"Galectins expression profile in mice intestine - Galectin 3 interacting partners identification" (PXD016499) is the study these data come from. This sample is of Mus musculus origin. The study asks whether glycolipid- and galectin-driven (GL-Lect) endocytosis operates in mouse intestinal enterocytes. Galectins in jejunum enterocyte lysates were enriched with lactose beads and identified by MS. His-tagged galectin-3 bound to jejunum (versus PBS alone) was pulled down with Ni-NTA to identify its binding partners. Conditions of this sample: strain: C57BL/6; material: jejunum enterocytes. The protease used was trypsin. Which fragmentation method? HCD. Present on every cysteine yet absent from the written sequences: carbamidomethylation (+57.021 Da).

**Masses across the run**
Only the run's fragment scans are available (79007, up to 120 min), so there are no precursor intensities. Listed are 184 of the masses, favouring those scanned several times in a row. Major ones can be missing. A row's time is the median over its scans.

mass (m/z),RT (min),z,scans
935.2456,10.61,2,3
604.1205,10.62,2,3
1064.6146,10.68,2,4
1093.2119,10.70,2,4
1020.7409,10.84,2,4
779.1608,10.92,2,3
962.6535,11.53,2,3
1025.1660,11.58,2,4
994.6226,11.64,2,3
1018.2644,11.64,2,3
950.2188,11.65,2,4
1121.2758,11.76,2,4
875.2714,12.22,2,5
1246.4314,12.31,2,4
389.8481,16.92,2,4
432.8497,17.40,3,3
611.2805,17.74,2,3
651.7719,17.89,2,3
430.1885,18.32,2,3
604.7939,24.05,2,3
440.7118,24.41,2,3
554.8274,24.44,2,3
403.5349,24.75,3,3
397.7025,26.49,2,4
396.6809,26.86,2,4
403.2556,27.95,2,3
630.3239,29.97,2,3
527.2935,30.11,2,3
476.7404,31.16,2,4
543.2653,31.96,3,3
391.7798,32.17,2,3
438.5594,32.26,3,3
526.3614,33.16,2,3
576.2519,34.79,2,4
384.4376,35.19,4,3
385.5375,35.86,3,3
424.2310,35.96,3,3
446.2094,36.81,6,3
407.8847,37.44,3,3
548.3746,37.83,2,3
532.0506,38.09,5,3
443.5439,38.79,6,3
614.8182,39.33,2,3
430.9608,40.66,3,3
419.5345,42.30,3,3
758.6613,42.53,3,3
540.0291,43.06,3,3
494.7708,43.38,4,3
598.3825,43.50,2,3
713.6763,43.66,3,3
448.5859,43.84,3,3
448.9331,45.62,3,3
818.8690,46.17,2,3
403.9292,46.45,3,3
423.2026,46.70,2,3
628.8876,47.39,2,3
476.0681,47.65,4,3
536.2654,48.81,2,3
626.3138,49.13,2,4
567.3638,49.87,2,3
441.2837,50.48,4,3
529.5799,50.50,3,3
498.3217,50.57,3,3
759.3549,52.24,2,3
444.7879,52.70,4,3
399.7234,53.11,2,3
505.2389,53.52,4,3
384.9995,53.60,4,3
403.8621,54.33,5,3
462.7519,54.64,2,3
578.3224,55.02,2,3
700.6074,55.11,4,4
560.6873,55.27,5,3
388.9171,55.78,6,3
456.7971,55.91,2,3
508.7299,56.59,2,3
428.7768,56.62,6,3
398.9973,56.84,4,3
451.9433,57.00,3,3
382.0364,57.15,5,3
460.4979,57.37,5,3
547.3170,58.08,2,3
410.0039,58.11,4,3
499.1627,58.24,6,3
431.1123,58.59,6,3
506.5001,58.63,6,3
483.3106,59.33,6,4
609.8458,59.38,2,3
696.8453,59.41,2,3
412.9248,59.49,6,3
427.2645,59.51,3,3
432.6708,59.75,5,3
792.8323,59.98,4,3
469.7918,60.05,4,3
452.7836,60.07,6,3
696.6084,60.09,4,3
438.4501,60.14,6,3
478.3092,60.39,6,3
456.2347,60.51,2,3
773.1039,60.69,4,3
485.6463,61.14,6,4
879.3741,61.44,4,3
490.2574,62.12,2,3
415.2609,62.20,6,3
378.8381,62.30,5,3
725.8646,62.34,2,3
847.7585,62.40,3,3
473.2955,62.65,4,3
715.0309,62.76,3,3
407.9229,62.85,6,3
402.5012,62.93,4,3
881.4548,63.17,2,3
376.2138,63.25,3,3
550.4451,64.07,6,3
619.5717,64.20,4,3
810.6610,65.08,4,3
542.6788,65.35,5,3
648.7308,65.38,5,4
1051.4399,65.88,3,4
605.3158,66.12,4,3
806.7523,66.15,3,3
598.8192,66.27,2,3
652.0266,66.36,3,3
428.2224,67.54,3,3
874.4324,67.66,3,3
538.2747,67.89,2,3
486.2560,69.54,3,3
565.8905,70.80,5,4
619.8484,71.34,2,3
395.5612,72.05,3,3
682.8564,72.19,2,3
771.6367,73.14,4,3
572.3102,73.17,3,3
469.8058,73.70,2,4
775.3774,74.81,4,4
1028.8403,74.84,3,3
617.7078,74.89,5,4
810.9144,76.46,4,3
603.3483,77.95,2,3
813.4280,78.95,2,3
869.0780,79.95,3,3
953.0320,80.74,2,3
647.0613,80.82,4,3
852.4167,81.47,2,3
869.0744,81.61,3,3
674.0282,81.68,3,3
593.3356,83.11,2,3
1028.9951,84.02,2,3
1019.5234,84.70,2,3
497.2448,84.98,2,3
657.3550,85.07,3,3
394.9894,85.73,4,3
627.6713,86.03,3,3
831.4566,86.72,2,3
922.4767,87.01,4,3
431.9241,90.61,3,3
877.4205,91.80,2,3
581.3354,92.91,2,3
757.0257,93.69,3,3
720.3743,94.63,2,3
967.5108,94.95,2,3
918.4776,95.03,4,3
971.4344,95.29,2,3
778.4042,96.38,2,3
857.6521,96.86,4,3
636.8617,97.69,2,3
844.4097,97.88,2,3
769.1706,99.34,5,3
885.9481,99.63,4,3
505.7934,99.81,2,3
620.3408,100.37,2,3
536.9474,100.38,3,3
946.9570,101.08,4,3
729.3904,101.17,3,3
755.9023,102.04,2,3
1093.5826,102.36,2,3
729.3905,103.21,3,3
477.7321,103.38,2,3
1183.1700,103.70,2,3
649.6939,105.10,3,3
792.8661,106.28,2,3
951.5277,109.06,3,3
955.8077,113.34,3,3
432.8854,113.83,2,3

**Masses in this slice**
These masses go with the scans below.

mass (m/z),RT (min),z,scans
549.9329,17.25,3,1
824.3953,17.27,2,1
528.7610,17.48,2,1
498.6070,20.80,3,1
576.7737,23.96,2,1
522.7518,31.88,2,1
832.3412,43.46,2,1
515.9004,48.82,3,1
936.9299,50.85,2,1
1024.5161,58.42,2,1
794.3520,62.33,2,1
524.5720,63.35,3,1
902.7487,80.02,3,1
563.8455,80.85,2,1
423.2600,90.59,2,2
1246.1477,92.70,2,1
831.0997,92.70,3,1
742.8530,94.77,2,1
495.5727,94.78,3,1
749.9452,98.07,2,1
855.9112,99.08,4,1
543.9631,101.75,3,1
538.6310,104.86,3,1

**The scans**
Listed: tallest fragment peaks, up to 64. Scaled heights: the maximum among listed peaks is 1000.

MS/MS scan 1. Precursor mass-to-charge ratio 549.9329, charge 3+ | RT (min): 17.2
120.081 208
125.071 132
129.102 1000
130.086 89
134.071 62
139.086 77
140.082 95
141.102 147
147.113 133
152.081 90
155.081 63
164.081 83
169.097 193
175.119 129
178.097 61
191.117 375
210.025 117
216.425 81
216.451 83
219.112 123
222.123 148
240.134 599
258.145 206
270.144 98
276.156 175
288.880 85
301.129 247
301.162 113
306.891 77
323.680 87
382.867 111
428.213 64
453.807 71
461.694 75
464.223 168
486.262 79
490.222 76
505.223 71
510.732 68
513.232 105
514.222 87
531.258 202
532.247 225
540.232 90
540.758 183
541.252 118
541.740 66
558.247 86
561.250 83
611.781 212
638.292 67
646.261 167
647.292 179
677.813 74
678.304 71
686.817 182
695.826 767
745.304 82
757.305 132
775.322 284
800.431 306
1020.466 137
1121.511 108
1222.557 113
Annotated peaks: 147.113 = y1+ +K | 276.156 = y2+ +E | 323.680 = y5++ +VRD | 1020.466 = y9+ | 510.732 = y9++ | 1121.511 = y10+ +T | 561.250 = y10++ | 1222.557 = y11+ +T | 611.781 = y11++ | 647.292 = y12++ +A | 695.826 = y13++ +P | 464.223 = y13+++ | 258.145 = b2+ +EK | 686.817 = b13++ | 129.102 = y1-H2O+ | 130.086 = y1-NH3+ | 638.292 = y12-H2O++ | 240.134 = b2-H2O+ | 169.097 = b3-H2O++ | 677.813 = b13-H2O++ | 678.304 = b13-NH3++ | 270.144 = int(PAT) | 428.213 = int(PATTG)
Match: EKPATTGSDDVRDEK, secure, 99%

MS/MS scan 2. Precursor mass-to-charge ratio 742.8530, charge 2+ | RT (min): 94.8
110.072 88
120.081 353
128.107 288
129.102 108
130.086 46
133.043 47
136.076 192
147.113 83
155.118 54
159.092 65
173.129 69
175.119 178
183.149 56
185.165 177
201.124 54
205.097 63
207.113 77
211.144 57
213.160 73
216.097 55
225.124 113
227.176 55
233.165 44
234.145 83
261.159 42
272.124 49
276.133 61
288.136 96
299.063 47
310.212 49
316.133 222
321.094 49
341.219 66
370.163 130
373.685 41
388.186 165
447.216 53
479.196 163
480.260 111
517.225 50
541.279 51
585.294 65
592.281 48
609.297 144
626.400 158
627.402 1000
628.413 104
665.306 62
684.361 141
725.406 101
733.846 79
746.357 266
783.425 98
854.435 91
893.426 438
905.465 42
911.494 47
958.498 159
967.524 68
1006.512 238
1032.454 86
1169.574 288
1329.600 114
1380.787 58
Annotated peaks: 175.119 = y1+ +R | 480.260 = y4+ +TFG | 609.297 = y5+ +E | 746.357 = y6+ +H | 373.685 = y6++ | 893.426 = y7+ +F | 447.216 = y7++ | 1006.512 = y8+ +I | 1169.574 = y9+ +Y | 585.294 = y9++ | 1329.600 = y10+ +C | 665.306 = y10++ | 316.133 = b2+ +[+42.0106]-IC | 479.196 = b3+ +Y | 592.281 = b4+ +I | 128.107 = a1+ | 288.136 = a2+ | 733.846 = parent-H2O++ | 205.097 = int(FG) | 233.165 = int(IF-CO) | 261.159 = int(IF) | 110.072 = immonium H | 120.081 = immonium F | 133.043 = immonium C(cam) | 136.076 = immonium Y
Match: [+42.0106]-ICYIFHETFGR, probable, 85%

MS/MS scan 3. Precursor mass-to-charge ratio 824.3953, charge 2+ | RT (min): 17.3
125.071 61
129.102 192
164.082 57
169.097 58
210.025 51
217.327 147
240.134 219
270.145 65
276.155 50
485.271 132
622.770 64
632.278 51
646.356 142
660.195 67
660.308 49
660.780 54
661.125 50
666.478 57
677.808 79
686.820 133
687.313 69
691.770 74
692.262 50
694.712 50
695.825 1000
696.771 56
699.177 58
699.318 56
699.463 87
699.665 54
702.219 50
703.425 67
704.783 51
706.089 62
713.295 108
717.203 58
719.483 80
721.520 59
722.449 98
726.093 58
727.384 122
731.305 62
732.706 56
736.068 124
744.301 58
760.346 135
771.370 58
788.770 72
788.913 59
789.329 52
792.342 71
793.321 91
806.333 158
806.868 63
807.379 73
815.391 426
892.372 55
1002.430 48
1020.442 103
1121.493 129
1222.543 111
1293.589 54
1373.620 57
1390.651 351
Same neutral mass as scan 1, at another charge and at about the same time. Recurring here: that scan's b13++, y2+, y10+, y11+ and y13++.
Annotated peaks: 276.155 = y2+ +EK | 646.356 = y5+ +VRD | 1020.442 = y9+ | 1121.493 = y10+ +T | 1222.543 = y11+ +T | 1293.589 = y12+ +A | 1390.651 = y13+ +P | 695.825 = y13++ | 1002.430 = b10+ | 686.820 = b13++ +VRD | 129.102 = y1-H2O+ | 1373.620 = y13-NH3+ | 687.313 = y13-NH3++ | 240.134 = b2-H2O+ | 677.808 = b13-H2O++ | 815.391 = parent-H2O++ | 169.097 = int(PA) | 270.145 = int(PAT)
Match: EKPATTGSDDVRDEK, secure, 98%

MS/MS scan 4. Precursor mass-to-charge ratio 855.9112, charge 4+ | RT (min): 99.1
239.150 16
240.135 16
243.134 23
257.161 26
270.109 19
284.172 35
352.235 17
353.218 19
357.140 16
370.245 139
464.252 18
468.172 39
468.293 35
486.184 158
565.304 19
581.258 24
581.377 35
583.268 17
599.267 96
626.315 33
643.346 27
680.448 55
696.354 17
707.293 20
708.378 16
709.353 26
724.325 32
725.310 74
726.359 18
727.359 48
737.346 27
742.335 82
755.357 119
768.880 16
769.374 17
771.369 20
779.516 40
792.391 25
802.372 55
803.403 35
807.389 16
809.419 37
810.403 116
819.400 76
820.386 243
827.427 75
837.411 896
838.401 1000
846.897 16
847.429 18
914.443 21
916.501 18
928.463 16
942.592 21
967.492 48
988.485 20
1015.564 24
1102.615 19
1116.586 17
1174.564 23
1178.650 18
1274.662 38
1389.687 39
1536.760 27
Annotated peaks: 284.172 = y2+ +HK | 468.293 = y4+ +AI | 581.377 = y5+ +L | 680.448 = y6+ +V | 779.516 = y7+ +V | 1102.615 = y9+ +CY | 1274.662 = y11+ +GD | 1389.687 = y12+ +D | 1536.760 = y13+ +F | 768.880 = y13++ | 914.443 = y16++ +GSF | 243.134 = b2+ +IE
Match: IEAM[+15.9949]QMVRVPSSTFGSFFDGDCYVVLAIHK, uncertain, 45%; alternatively IEAMQM[+15.9949]VRVPSSTFGSFFDGDCYVVLAIHK, uncertain, 45%
These differ only in where the modification sits.

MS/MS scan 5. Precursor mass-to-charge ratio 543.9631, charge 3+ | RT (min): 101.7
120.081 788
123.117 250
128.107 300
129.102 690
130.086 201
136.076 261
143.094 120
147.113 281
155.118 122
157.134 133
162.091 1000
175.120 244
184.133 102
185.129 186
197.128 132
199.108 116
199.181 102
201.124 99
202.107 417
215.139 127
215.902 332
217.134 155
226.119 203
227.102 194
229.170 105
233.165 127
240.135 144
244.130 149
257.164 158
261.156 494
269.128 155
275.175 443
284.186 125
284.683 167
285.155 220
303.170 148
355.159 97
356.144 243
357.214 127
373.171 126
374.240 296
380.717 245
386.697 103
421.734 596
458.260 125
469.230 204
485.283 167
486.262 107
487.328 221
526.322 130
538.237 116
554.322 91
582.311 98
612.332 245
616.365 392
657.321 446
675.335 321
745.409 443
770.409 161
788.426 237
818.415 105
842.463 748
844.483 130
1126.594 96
Annotated peaks: 147.113 = y1+ +K | 261.156 = y2+ +N | 374.240 = y3+ +L | 487.328 = y4+ +I | 616.365 = y5+ +E | 745.409 = y6+ +E | 842.463 = y7+ +P | 421.734 = y7++ | 303.170 = b2+ +[+42.0106]-FL | 675.335 = b5+ +EKD | 788.426 = b6+ +I | 129.102 = y1-H2O+ | 130.086 = y1-NH3+ | 244.130 = y2-NH3+ | 357.214 = y3-NH3+ | 657.321 = b5-H2O+ | 770.409 = b6-H2O+ | 162.091 = a1+ | 275.175 = a2+ | 199.108 = int(PE-CO) | 227.102 = int(PE) | 355.159 = int(EKD-H2O) | 356.144 = int(PEE) | 373.171 = int(EKD) | 469.230 = int(IPEE) | 582.311 = int(PEEIL) | 120.081 = immonium F
Match: [+42.0106]-FLEKDIPEEILNK, probable, 85%

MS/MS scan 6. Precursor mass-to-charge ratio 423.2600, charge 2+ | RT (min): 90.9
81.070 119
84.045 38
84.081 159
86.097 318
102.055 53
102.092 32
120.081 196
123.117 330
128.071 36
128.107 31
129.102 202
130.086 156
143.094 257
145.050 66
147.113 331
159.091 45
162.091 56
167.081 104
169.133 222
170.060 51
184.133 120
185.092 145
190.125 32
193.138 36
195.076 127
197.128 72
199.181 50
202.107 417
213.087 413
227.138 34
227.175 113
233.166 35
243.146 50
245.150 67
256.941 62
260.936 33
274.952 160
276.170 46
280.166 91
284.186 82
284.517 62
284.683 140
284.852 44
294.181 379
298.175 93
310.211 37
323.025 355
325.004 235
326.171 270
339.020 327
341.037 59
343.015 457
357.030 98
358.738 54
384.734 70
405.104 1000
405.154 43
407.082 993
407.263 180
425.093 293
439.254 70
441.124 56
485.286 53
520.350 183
Annotated peaks: 147.113 = y1+ +K | 294.181 = y2+ +F | 407.263 = y3+ +L | 520.350 = y4+ +I | 213.087 = b2+ +[+26.0157]-EG | 326.171 = b3+ +I | 439.254 = b4+ +I | 129.102 = y1-H2O+ | 130.086 = y1-NH3+ | 276.170 = y2-H2O+ | 195.076 = b2-H2O+ | 128.071 = a1+ | 185.092 = a2+ | 298.175 = a3+ | 84.045 = immonium E-H2O | 84.081 = immonium K-NH3 | 86.097 = immonium L/I | 102.055 = immonium E | 120.081 = immonium F
Match: [+26.0157]-EGIILFK, probable, 85%

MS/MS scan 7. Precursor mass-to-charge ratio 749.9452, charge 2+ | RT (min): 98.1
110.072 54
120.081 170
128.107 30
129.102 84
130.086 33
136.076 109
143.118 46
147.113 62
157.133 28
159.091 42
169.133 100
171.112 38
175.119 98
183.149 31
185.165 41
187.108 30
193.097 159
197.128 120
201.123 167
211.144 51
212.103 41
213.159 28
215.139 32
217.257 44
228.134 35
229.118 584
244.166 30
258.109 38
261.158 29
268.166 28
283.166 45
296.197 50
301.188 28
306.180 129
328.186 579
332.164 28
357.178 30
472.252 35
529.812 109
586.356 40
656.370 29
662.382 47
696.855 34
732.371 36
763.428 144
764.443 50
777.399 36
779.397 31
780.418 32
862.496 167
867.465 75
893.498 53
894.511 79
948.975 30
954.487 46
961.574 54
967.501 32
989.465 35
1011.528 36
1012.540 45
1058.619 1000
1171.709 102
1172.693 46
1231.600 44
Annotated peaks: 175.119 = y1+ +R | 662.382 = y6+ | 763.428 = y7+ +T | 862.496 = y8+ +V | 961.574 = y9+ +V | 1058.619 = y10+ +P | 529.812 = y10++ | 1171.709 = y11+ +L | 586.356 = y11++ | 229.118 = b2+ +DL | 328.186 = b3+ +V | 201.123 = a2+ | 169.133 = int(PV-CO) | 183.149 = int(LP-CO) | 185.165 = int(LV-CO) | 197.128 = int(PV) | 211.144 = int(LP) | 213.159 = int(LV) | 215.139 = int(TI) | 296.197 = int(PVV)
Match: DLVLPVVTSSTIVR, secure, 99%

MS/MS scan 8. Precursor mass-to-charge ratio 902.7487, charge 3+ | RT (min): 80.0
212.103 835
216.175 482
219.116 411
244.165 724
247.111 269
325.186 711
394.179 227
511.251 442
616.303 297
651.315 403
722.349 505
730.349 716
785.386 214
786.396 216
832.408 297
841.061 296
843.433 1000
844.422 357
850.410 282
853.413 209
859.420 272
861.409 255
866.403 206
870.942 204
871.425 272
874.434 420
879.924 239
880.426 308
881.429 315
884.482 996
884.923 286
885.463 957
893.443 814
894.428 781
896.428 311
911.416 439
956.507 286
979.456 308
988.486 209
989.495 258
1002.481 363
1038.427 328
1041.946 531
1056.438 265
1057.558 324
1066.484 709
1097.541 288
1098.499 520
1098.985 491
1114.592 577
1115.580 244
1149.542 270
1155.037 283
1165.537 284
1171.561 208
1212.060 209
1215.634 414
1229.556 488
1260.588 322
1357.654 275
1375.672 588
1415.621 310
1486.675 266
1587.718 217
Annotated peaks: 651.315 = y5+ | 722.349 = y6+ +A | 850.410 = y7+ +Q | 979.456 = y8+ +E | 1066.484 = y9+ +S | 1229.556 = y10+ +Y | 1415.621 = y11+ +W | 1486.675 = y12+ +A | 1587.718 = y13+ +T | 911.416 = y15++ +PH | 1041.946 = y17++ +CT | 1098.499 = y18++ +I | 1155.037 = y19++ +L | 1212.060 = y20++ +N | 1260.588 = y21++ +P | 511.251 = b5+ | 832.408 = y7-H2O+ | 1002.481 = y9-CH4SO+ | 730.349 = b13-H2O++ | 325.186 = int(PNL)
Match: DAPNLICTPHTAWYSEQASLEM[+15.9949]R, secure, 99%

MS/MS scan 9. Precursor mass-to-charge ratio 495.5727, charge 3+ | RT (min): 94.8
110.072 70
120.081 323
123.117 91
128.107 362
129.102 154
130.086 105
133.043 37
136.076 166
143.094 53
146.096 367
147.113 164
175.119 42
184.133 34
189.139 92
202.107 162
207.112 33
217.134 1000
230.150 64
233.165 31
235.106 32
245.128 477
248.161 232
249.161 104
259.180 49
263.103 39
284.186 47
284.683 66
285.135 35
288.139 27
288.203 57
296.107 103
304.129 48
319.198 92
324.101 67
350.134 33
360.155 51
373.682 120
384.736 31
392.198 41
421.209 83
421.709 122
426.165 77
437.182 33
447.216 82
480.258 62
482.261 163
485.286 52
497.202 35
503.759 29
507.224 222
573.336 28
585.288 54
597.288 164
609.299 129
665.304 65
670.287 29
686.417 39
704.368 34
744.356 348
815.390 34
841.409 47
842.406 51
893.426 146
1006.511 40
Same neutral mass as scan 2, at another charge and at about the same time. Recurring here: scan 2's y4+, y5+, y6++, y7+, y7++, y8+, y9++ and y10++.
Annotated peaks: 175.119 = y1+ +R | 480.258 = y4+ +TFG | 609.299 = y5+ +E | 373.682 = y6++ +H | 893.426 = y7+ +F | 447.216 = y7++ | 1006.511 = y8+ +I | 503.759 = y8++ | 585.288 = y9++ +Y | 665.304 = y10++ +C | 128.107 = a1+ | 288.139 = a2+ | 437.182 = int(CYI) | 110.072 = immonium H | 120.081 = immonium F | 133.043 = immonium C(cam) | 136.076 = immonium Y
Match: [+42.0106]-ICYIFHETFGR, favoured, 70%

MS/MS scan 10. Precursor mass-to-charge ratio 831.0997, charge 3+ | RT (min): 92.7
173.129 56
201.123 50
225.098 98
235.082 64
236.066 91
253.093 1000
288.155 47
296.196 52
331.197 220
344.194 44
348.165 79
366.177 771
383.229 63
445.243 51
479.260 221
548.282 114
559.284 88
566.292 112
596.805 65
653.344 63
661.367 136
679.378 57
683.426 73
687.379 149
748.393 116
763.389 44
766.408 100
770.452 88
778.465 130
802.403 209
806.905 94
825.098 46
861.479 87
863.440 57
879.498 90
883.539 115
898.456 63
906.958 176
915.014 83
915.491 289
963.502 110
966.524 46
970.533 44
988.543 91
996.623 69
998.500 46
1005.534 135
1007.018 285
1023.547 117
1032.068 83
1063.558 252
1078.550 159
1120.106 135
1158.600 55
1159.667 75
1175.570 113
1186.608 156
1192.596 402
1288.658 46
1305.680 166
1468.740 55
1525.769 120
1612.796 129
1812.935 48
Annotated peaks: 331.197 = y3+ +PSK | 445.243 = y4+ +N | 559.284 = y5+ +N | 687.379 = y6+ +K | 344.194 = y6++ | 802.403 = y7+ +D | 915.491 = y8+ +L | 1078.550 = y9+ +Y | 1192.596 = y10+ +N | 596.805 = y10++ | 1305.680 = y11+ +I | 653.344 = y11++ | 1468.740 = y12+ +Y | 1525.769 = y13+ +G | 763.389 = y13++ | 1612.796 = y14+ +S | 806.905 = y14++ | 863.440 = y15++ +L | 906.958 = y16++ +S | 963.502 = y17++ +I | 1007.018 = y18++ +S | 1063.558 = y19++ +L | 1120.106 = y20++ +L | 253.093 = b2+ +DH | 366.177 = b3+ +L | 479.260 = b4+ +L | 566.292 = b5+ +S | 679.378 = b6+ +I | 766.408 = b7+ +S | 879.498 = b8+ +L | 966.524 = b9+ +S | 1023.547 = b10+ +G | 1186.608 = b11+ +Y | 898.456 = y8-NH3+ | 1175.570 = y10-NH3+ | 1288.658 = y11-NH3+ | 998.500 = y18-NH3++ | 235.082 = b2-H2O+ | 348.165 = b3-H2O+ | 548.282 = b5-H2O+ | 661.367 = b6-H2O+ | 748.393 = b7-H2O+ | 861.479 = b8-H2O+ | 1005.534 = b10-H2O+ | 225.098 = a2+ | 825.098 = parent-H2O+++ | 173.129 = int(LS-CO) | 201.123 = int(LS) | 288.155 = int(SIS)
Match: DHLLSISLSGYINYLDKNNPSK, secure, 99%

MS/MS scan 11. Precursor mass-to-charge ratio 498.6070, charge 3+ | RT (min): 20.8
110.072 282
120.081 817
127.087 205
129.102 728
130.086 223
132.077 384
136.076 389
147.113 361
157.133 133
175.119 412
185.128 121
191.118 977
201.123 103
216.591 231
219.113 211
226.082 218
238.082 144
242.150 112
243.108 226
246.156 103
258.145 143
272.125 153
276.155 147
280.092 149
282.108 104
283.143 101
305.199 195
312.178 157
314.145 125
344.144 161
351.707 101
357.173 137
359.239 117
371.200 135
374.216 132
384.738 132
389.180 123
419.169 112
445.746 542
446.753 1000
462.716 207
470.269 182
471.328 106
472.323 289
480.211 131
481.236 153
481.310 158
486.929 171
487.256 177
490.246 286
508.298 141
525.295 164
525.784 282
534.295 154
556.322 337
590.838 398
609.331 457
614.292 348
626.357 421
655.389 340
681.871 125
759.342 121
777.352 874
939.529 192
Annotated peaks: 147.113 = y1+ +K | 276.155 = y2+ +E | 609.331 = y5+ +PHV | 939.529 = y8+ +TTK | 470.269 = y8++ | 534.295 = y9++ +Q | 590.838 = y10++ +L | 626.357 = y11++ +A | 243.108 = b2+ +NQ | 314.145 = b3+ +A | 129.102 = y1-H2O+ | 130.086 = y1-NH3+ | 258.145 = y2-H2O+ | 525.295 = y9-H2O++ | 525.784 = y9-NH3++ | 681.871 = y12-NH3++ | 226.082 = b2-NH3+ | 110.072 = immonium H
Match: NQALQTTKPHVEK, secure, 99%

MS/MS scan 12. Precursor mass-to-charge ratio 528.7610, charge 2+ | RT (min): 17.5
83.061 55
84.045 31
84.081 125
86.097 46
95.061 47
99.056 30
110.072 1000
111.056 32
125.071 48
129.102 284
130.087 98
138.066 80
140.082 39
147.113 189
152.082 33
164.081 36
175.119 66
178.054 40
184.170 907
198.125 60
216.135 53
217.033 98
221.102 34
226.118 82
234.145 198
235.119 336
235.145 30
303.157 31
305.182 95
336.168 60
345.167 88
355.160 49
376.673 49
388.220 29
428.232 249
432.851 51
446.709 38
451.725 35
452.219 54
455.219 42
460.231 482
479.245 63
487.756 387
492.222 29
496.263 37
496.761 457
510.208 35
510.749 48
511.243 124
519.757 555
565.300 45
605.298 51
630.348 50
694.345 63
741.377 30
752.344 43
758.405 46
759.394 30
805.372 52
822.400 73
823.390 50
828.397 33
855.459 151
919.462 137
Annotated peaks: 147.113 = y1+ +K | 234.145 = y2+ +S | 305.182 = y3+ +A | 452.219 = y4+ +M[+15.9949] | 565.300 = y5+ +L | 694.345 = y6+ +E | 822.400 = y7+ +Q | 919.462 = y8+ +P | 460.231 = y8++ | 235.119 = b2+ +HP | 492.222 = b4+ +QE | 605.298 = b5+ +L | 303.157 = b5++ | 752.344 = b6+ +M[+15.9949] | 376.673 = b6++ | 823.390 = b7+ +A | 129.102 = y1-H2O+ | 130.087 = y1-NH3+ | 216.135 = y2-H2O+ | 388.220 = y4-CH4SO+ | 630.348 = y6-CH4SO+ | 758.405 = y7-CH4SO+ | 855.459 = y8-CH4SO+ | 428.232 = y8-CH4SO++ | 451.725 = y8-NH3++ | 345.167 = b3-H2O+ | 805.372 = b7-H2O+ | 446.709 = b8-H2O++ | 496.761 = parent-CH4SO++ | 519.757 = parent-H2O++ | 198.125 = int(PQ-CO) | 226.118 = int(PQ) | 355.160 = int(PQE) | 84.045 = immonium E-H2O | 84.081 = immonium K-NH3 | 86.097 = immonium L/I | 110.072 = immonium H
Match: HPQELM[+15.9949]ASK, secure, 99%

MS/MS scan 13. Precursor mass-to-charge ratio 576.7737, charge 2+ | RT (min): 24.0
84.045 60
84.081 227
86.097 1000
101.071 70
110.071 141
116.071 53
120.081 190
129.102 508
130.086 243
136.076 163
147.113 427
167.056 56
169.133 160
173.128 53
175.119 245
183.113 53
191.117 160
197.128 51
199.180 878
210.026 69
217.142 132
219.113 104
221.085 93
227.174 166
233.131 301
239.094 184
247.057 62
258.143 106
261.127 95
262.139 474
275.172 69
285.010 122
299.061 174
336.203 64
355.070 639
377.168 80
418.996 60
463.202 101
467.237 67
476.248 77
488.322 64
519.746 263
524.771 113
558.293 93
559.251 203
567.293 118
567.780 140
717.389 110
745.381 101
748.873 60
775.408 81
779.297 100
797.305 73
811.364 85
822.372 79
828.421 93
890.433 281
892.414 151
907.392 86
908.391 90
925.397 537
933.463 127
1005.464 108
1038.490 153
Annotated peaks: nothing assigned
Match: no peptide assigned
A peptide near this m/z would explain some peaks: IINYRDDDK (2+, m/z 576.29): 147.113 = y1+ | 227.174 = b2+ | 262.139 = y2+ | 377.168 = y3+ | 775.408 = b6+ | 811.364 = y6+ | 890.433 = b7+ | 925.397 = y7+ | 1005.464 = b8+ | 1038.490 = y8+

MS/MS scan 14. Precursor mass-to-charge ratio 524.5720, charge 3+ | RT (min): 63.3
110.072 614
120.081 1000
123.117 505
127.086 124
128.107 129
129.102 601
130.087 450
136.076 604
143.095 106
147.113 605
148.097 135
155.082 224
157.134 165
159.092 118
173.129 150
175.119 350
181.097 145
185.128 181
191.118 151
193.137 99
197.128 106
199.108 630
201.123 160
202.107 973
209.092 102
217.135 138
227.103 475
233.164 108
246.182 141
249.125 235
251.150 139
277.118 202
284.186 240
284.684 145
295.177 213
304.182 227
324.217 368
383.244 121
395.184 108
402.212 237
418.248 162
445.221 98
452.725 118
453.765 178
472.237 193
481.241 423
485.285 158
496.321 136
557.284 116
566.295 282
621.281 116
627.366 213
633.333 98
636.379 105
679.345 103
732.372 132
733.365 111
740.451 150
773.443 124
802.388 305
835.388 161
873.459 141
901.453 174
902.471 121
Annotated peaks: 147.113 = y1+ +K | 633.333 = y5+ | 835.388 = y7+ +SD | 227.103 = b2+ +[+26.0157]-EA | 129.102 = y1-H2O+ | 130.087 = y1-NH3+ | 209.092 = b2-H2O+ | 199.108 = a2+ | 110.072 = immonium H | 120.081 = immonium F | 136.076 = immonium Y
Match: [+26.0157]-EAFEAYSDHTTFK, outside chance, 35%

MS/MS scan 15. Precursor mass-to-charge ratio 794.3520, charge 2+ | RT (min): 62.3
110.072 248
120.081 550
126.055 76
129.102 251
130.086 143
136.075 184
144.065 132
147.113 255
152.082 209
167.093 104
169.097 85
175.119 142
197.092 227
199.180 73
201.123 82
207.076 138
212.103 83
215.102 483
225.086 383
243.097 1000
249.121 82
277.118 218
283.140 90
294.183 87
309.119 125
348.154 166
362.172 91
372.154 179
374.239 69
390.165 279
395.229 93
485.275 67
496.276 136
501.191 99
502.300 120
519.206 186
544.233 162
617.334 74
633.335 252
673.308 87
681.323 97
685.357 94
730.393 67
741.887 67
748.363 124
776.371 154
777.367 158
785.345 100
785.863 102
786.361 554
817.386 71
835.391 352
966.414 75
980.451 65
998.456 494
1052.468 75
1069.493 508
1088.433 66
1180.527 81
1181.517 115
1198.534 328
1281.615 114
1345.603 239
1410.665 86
Annotated peaks: 147.113 = y1+ +K | 294.183 = y2+ +F | 395.229 = y3+ +T | 496.276 = y4+ +T | 633.335 = y5+ +H | 748.363 = y6+ +D | 835.391 = y7+ +S | 998.456 = y8+ +Y | 1069.493 = y9+ +A | 1198.534 = y10+ +E | 1345.603 = y11+ +F | 673.308 = y11++ | 243.097 = b2+ +[+42.0106]-EA | 390.165 = b3+ +F | 519.206 = b4+ +E | 129.102 = y1-H2O+ | 130.086 = y1-NH3+ | 817.386 = y7-H2O+ | 980.451 = y8-H2O+ | 1052.468 = y9-NH3+ | 1180.527 = y10-H2O+ | 1181.517 = y10-NH3+ | 225.086 = b2-H2O+ | 372.154 = b3-H2O+ | 144.065 = a1+ | 215.102 = a2+ | 362.172 = a3+ | 785.345 = parent-H2O++ | 249.121 = int(TF) | 277.118 = int(FE) | 348.154 = int(AFE) | 110.072 = immonium H | 120.081 = immonium F | 136.075 = immonium Y
Match: [+42.0106]-EAFEAYSDHTTFK, favoured, 75%

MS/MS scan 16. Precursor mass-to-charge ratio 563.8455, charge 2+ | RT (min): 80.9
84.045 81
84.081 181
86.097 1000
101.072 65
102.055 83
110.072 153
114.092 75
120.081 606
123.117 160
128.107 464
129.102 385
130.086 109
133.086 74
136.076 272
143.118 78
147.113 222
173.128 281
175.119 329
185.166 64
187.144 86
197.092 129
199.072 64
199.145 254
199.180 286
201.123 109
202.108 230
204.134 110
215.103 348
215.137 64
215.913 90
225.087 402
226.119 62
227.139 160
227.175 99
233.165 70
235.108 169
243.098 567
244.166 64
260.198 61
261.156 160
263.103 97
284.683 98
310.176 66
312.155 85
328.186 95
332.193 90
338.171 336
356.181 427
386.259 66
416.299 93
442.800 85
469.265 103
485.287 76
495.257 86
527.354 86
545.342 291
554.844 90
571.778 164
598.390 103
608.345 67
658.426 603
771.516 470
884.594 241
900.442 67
Annotated peaks: 175.119 = y1+ +R | 416.299 = y3+ +IK | 658.426 = y5+ +EI | 771.516 = y6+ +L | 386.259 = y6++ | 884.594 = y7+ +L | 442.800 = y7++ | 243.098 = b2+ +[+42.0106]-AE | 356.181 = b3+ +L | 469.265 = b4+ +L | 225.087 = b2-H2O+ | 338.171 = b3-H2O+ | 215.103 = a2+ | 328.186 = a3+ | 554.844 = parent-H2O++ | 199.180 = int(LL-CO) | 227.175 = int(LL) | 84.045 = immonium E-H2O | 84.081 = immonium K-NH3 | 86.097 = immonium L/I | 102.055 = immonium E
Match: [+42.0106]-AELLEIIKR, favoured, 75%

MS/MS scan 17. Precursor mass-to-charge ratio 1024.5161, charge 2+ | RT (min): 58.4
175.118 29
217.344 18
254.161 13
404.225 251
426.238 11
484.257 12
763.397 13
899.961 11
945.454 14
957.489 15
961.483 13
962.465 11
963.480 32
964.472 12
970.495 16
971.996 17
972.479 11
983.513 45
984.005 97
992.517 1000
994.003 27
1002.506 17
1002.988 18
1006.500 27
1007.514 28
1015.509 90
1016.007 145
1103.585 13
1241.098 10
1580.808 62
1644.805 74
Annotated peaks: 175.118 = y1+ +R | 404.225 = y4+ +GAT | 1103.585 = y10+ | 254.161 = b2+ +RP | 945.454 = b8+ | 1644.805 = b14+ | 1580.808 = b14-CH4SO+ | 992.517 = parent-CH4SO++ | 1015.509 = parent-H2O++ | 1016.007 = parent-NH3++
Match: RPTELM[+15.9949]SNPQFIVDGATR, probable, 90%

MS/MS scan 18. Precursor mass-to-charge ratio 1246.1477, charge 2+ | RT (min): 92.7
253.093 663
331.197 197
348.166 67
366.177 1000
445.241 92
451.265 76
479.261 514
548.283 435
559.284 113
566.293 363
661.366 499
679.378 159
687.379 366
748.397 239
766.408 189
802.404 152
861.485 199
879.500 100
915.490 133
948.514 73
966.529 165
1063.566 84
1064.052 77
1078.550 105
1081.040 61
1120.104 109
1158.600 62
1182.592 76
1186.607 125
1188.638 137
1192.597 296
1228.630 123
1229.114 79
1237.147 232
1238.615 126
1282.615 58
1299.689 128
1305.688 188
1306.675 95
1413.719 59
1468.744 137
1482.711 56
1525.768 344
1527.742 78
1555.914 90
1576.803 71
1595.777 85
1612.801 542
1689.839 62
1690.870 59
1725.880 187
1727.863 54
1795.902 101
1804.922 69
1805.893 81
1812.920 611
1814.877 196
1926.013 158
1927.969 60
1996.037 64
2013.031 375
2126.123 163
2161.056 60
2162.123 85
The same neutral mass as scan 10, at another charge and at about the same time. The peaks in common include scan 10's y9+, y10+, y11+, y12+, y13+, y14+, y19++ and y20++.
Annotated peaks: 331.197 = y3+ +PSK | 445.241 = y4+ +N | 559.284 = y5+ +N | 687.379 = y6+ +K | 802.404 = y7+ +D | 915.490 = y8+ +L | 1078.550 = y9+ +Y | 1192.597 = y10+ +N | 1305.688 = y11+ +I | 1468.744 = y12+ +Y | 1525.768 = y13+ +G | 1612.801 = y14+ +S | 1725.880 = y15+ +L | 1812.920 = y16+ +S | 1926.013 = y17+ +I | 2013.031 = y18+ +S | 2126.123 = y19+ +L | 1063.566 = y19++ | 1120.104 = y20++ +L | 1188.638 = y21++ +H | 253.093 = b2+ +DH | 366.177 = b3+ +L | 479.261 = b4+ +L | 566.293 = b5+ +S | 679.378 = b6+ +I | 766.408 = b7+ +S | 879.500 = b8+ +L | 966.529 = b9+ +S | 1186.607 = b11+ +GY | 1299.689 = b12+ +I | 1576.803 = b14+ +NY | 1804.922 = b16+ +LD | 1081.040 = b19++ +KNN | 1595.777 = y14-NH3+ | 1795.902 = y16-NH3+ | 348.166 = b3-H2O+ | 548.283 = b5-H2O+ | 661.366 = b6-H2O+ | 748.397 = b7-H2O+ | 861.485 = b8-H2O+ | 948.514 = b9-H2O+ | 451.265 = a4+ | 1237.147 = parent-H2O++
Match: DHLLSISLSGYINYLDKNNPSK, secure, 99%

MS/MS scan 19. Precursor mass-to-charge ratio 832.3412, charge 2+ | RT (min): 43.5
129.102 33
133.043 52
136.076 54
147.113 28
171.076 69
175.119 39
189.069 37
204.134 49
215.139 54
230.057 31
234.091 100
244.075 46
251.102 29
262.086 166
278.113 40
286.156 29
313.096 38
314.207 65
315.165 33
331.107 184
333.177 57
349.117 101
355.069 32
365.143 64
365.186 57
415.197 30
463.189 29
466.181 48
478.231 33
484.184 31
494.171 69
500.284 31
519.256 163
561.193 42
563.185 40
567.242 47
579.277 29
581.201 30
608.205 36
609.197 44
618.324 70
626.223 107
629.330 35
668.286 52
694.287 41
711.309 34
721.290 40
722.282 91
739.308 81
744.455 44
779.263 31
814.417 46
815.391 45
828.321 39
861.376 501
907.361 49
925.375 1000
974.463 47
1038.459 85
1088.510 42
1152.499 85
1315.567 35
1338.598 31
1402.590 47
Annotated peaks: 147.113 = y1+ +K | 365.186 = y3+ +M[+15.9949]A | 567.242 = y5+ +SD | 668.286 = y6+ +T | 828.321 = y7+ +C | 925.375 = y8+ +P | 463.189 = y8++ | 1038.459 = y9+ +I | 1152.499 = y10+ +N | 1315.567 = y11+ +Y | 1402.590 = y12+ +S | 262.086 = b2+ +CT | 349.117 = b3+ +S | 626.223 = b5+ +YN | 739.308 = b6+ +I | 129.102 = y1-H2O+ | 861.376 = y8-CH4SO+ | 907.361 = y8-H2O+ | 974.463 = y9-CH4SO+ | 1338.598 = y12-CH4SO+ | 244.075 = b2-H2O+ | 331.107 = b3-H2O+ | 494.171 = b4-H2O+ | 608.205 = b5-H2O+ | 609.197 = b5-NH3+ | 721.290 = b6-H2O+ | 722.282 = b6-NH3+ | 133.043 = a1+ | 234.091 = a2+ | 711.309 = a6+ | 251.102 = int(SY) | 278.113 = int(YN) | 365.143 = int(SYN) | 478.231 = int(SYNI) | 561.193 = int(PCTSD) | 136.076 = immonium Y
Match: CTSYNIPCTSDM[+15.9949]AK, secure, 99%

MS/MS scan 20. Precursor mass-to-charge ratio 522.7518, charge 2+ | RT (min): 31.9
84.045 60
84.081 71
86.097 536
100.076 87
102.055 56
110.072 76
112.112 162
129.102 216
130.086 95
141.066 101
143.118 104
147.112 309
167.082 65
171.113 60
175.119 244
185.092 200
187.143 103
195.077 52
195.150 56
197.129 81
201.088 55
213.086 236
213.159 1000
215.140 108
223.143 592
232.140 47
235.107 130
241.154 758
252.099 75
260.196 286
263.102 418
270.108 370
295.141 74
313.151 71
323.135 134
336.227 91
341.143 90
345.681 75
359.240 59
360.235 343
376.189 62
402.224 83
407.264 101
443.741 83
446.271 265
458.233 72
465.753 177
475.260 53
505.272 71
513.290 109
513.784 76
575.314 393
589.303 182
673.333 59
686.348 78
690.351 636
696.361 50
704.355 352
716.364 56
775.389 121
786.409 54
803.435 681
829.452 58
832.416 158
Annotated peaks: 175.119 = y1+ +R | 359.240 = y3+ +AI | 446.271 = y4+ +S | 575.314 = y5+ +E | 704.355 = y6+ +E | 775.389 = y7+ +A | 832.416 = y8+ +G | 213.086 = b2+ +[+26.0157]-EG | 270.108 = b3+ +G | 341.143 = b4+ +A | 686.348 = y6-H2O+ | 195.077 = b2-H2O+ | 252.099 = b3-H2O+ | 323.135 = b4-H2O+ | 185.092 = a2+ | 313.151 = a4+ | 84.045 = immonium E-H2O | 86.097 = immonium L/I | 102.055 = immonium E
Match: [+26.0157]-EGGAEESAIR, favoured, 70%

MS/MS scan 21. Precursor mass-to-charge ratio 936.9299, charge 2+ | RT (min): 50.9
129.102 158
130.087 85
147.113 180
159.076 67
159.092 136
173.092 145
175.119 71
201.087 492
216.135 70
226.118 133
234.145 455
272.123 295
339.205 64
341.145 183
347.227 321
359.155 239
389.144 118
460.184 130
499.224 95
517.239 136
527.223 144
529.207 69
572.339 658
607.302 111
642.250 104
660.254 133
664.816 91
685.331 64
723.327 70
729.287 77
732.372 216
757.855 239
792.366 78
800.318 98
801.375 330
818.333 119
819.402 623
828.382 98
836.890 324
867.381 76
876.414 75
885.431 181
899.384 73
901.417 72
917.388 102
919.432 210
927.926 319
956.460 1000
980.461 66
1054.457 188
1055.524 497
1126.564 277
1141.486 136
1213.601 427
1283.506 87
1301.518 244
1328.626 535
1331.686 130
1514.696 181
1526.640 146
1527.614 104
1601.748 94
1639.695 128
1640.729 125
Annotated peaks: 147.113 = y1+ +K | 234.145 = y2+ +S | 347.227 = y3+ +L | 572.339 = y5+ +PQ | 732.372 = y6+ +C | 819.402 = y7+ +S | 956.460 = y8+ +H | 1055.524 = y9+ +V | 1126.564 = y10+ +A | 1213.601 = y11+ +S | 607.302 = y11++ | 1328.626 = y12+ +D | 664.816 = y12++ | 1514.696 = y13+ +W | 757.855 = y13++ | 1601.748 = y14+ +S | 801.375 = y14++ | 836.890 = y15++ +A | 901.417 = y16++ +E | 201.087 = b2+ +AE | 272.123 = b3+ +A | 359.155 = b4+ +S | 660.254 = b6+ +WD | 818.333 = b8+ +SA | 917.388 = b9+ +V | 1054.457 = b10+ +H | 1141.486 = b11+ +S | 1301.518 = b12+ +C | 1526.640 = b14+ +PQ | 129.102 = y1-H2O+ | 130.087 = y1-NH3+ | 216.135 = y2-H2O+ | 792.366 = y14-H2O++ | 828.382 = y15-NH3++ | 341.145 = b4-H2O+ | 527.223 = b5-H2O+ | 642.250 = b6-H2O+ | 729.287 = b7-H2O+ | 800.318 = b8-H2O+ | 899.384 = b9-H2O+ | 1283.506 = b12-H2O+ | 173.092 = a2+ | 927.926 = parent-H2O++ | 159.076 = int(AS) | 226.118 = int(PQ) | 339.205 = int(PQL) | 389.144 = int(SWD) | 460.184 = int(ASWD) | 159.092 = immonium W
Match: AEASWDSAVHSCPQLSK, secure, 99%

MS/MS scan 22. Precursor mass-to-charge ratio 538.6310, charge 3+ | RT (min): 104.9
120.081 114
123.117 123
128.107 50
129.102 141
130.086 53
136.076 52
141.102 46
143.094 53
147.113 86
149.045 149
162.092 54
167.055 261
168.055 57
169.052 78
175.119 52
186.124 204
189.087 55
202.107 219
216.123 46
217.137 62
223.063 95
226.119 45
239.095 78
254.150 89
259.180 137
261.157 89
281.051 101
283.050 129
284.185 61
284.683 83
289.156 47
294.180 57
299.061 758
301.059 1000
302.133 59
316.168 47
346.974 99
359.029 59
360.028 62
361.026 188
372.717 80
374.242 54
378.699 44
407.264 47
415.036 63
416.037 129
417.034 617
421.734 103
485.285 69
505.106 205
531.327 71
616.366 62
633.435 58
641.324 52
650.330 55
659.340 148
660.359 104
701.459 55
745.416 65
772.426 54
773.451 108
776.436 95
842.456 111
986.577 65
Annotated peaks: 147.113 = y1+ +K | 261.157 = y2+ +N | 374.242 = y3+ +L | 616.366 = y5+ +EI | 745.416 = y6+ +E | 842.456 = y7+ +P | 421.734 = y7++ | 659.340 = b5+ | 772.426 = b6+ +I | 129.102 = y1-H2O+ | 130.086 = y1-NH3+ | 641.324 = b5-H2O+ | 259.180 = a2+ | 120.081 = immonium F
Match: [+26.0157]-FLEKDIPEEILNK, outside chance, 35%

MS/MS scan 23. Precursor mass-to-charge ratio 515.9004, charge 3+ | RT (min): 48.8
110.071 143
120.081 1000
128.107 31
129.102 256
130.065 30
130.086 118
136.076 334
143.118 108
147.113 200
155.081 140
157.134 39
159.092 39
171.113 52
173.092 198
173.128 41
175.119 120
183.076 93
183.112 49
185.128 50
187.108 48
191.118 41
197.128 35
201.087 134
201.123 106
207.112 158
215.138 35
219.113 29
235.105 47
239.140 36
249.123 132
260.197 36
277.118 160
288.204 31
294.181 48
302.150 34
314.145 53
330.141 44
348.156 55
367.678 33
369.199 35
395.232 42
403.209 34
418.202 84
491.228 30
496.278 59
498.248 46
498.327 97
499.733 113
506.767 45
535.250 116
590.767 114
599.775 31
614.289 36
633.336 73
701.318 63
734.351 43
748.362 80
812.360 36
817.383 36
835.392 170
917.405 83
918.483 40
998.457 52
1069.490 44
Annotated peaks: 147.113 = y1+ +K | 294.181 = y2+ +F | 395.232 = y3+ +T | 496.278 = y4+ +T | 633.336 = y5+ +H | 748.362 = y6+ +D | 835.392 = y7+ +S | 418.202 = y7++ | 998.457 = y8+ +Y | 499.733 = y8++ | 1069.490 = y9+ +A | 535.250 = y9++ | 599.775 = y10++ +E | 201.087 = b2+ +EA | 348.156 = b3+ +F | 129.102 = y1-H2O+ | 130.086 = y1-NH3+ | 817.383 = y7-H2O+ | 590.767 = y10-H2O++ | 183.076 = b2-H2O+ | 330.141 = b3-H2O+ | 173.092 = a2+ | 191.118 = int(AF-CO) | 207.112 = int(AY-CO) | 219.113 = int(AF) | 235.105 = int(AY) | 249.123 = int(TF) | 277.118 = int(FE) | 110.071 = immonium H | 120.081 = immonium F | 136.076 = immonium Y
Match: EAFEAYSDHTTFK, secure, 99%

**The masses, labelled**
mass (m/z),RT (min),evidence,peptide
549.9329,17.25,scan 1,EKPATTGSDDVRDEK
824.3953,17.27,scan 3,EKPATTGSDDVRDEK
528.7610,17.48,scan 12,HPQELM[+15.9949]ASK
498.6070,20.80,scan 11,NQALQTTKPHVEK
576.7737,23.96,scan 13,unassigned
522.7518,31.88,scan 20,[+26.0157]-EGGAEESAIR (uncertain)
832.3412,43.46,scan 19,CTSYNIPCTSDM[+15.9949]AK
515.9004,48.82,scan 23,EAFEAYSDHTTFK
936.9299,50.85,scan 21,AEASWDSAVHSCPQLSK
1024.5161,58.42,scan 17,RPTELM[+15.9949]SNPQFIVDGATR
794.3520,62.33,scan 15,[+42.0106]-EAFEAYSDHTTFK (uncertain)
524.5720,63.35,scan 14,[+26.0157]-EAFEAYSDHTTFK (only a guess)
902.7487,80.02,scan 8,DAPNLICTPHTAWYSEQASLEM[+15.9949]R
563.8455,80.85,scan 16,[+42.0106]-AELLEIIKR (uncertain)
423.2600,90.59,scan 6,[+26.0157]-EGIILFK
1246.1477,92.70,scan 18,DHLLSISLSGYINYLDKNNPSK
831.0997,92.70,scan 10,DHLLSISLSGYINYLDKNNPSK
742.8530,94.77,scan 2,[+42.0106]-ICYIFHETFGR
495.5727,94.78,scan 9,[+42.0106]-ICYIFHETFGR (uncertain)
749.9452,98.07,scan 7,DLVLPVVTSSTIVR
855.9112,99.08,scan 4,IEAM[+15.9949]QMVRVPSSTFGSFFDGDCYVVLAIHK (site uncertain)
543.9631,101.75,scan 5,[+42.0106]-FLEKDIPEEILNK
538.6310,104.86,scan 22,[+26.0157]-FLEKDIPEEILNK (only a guess)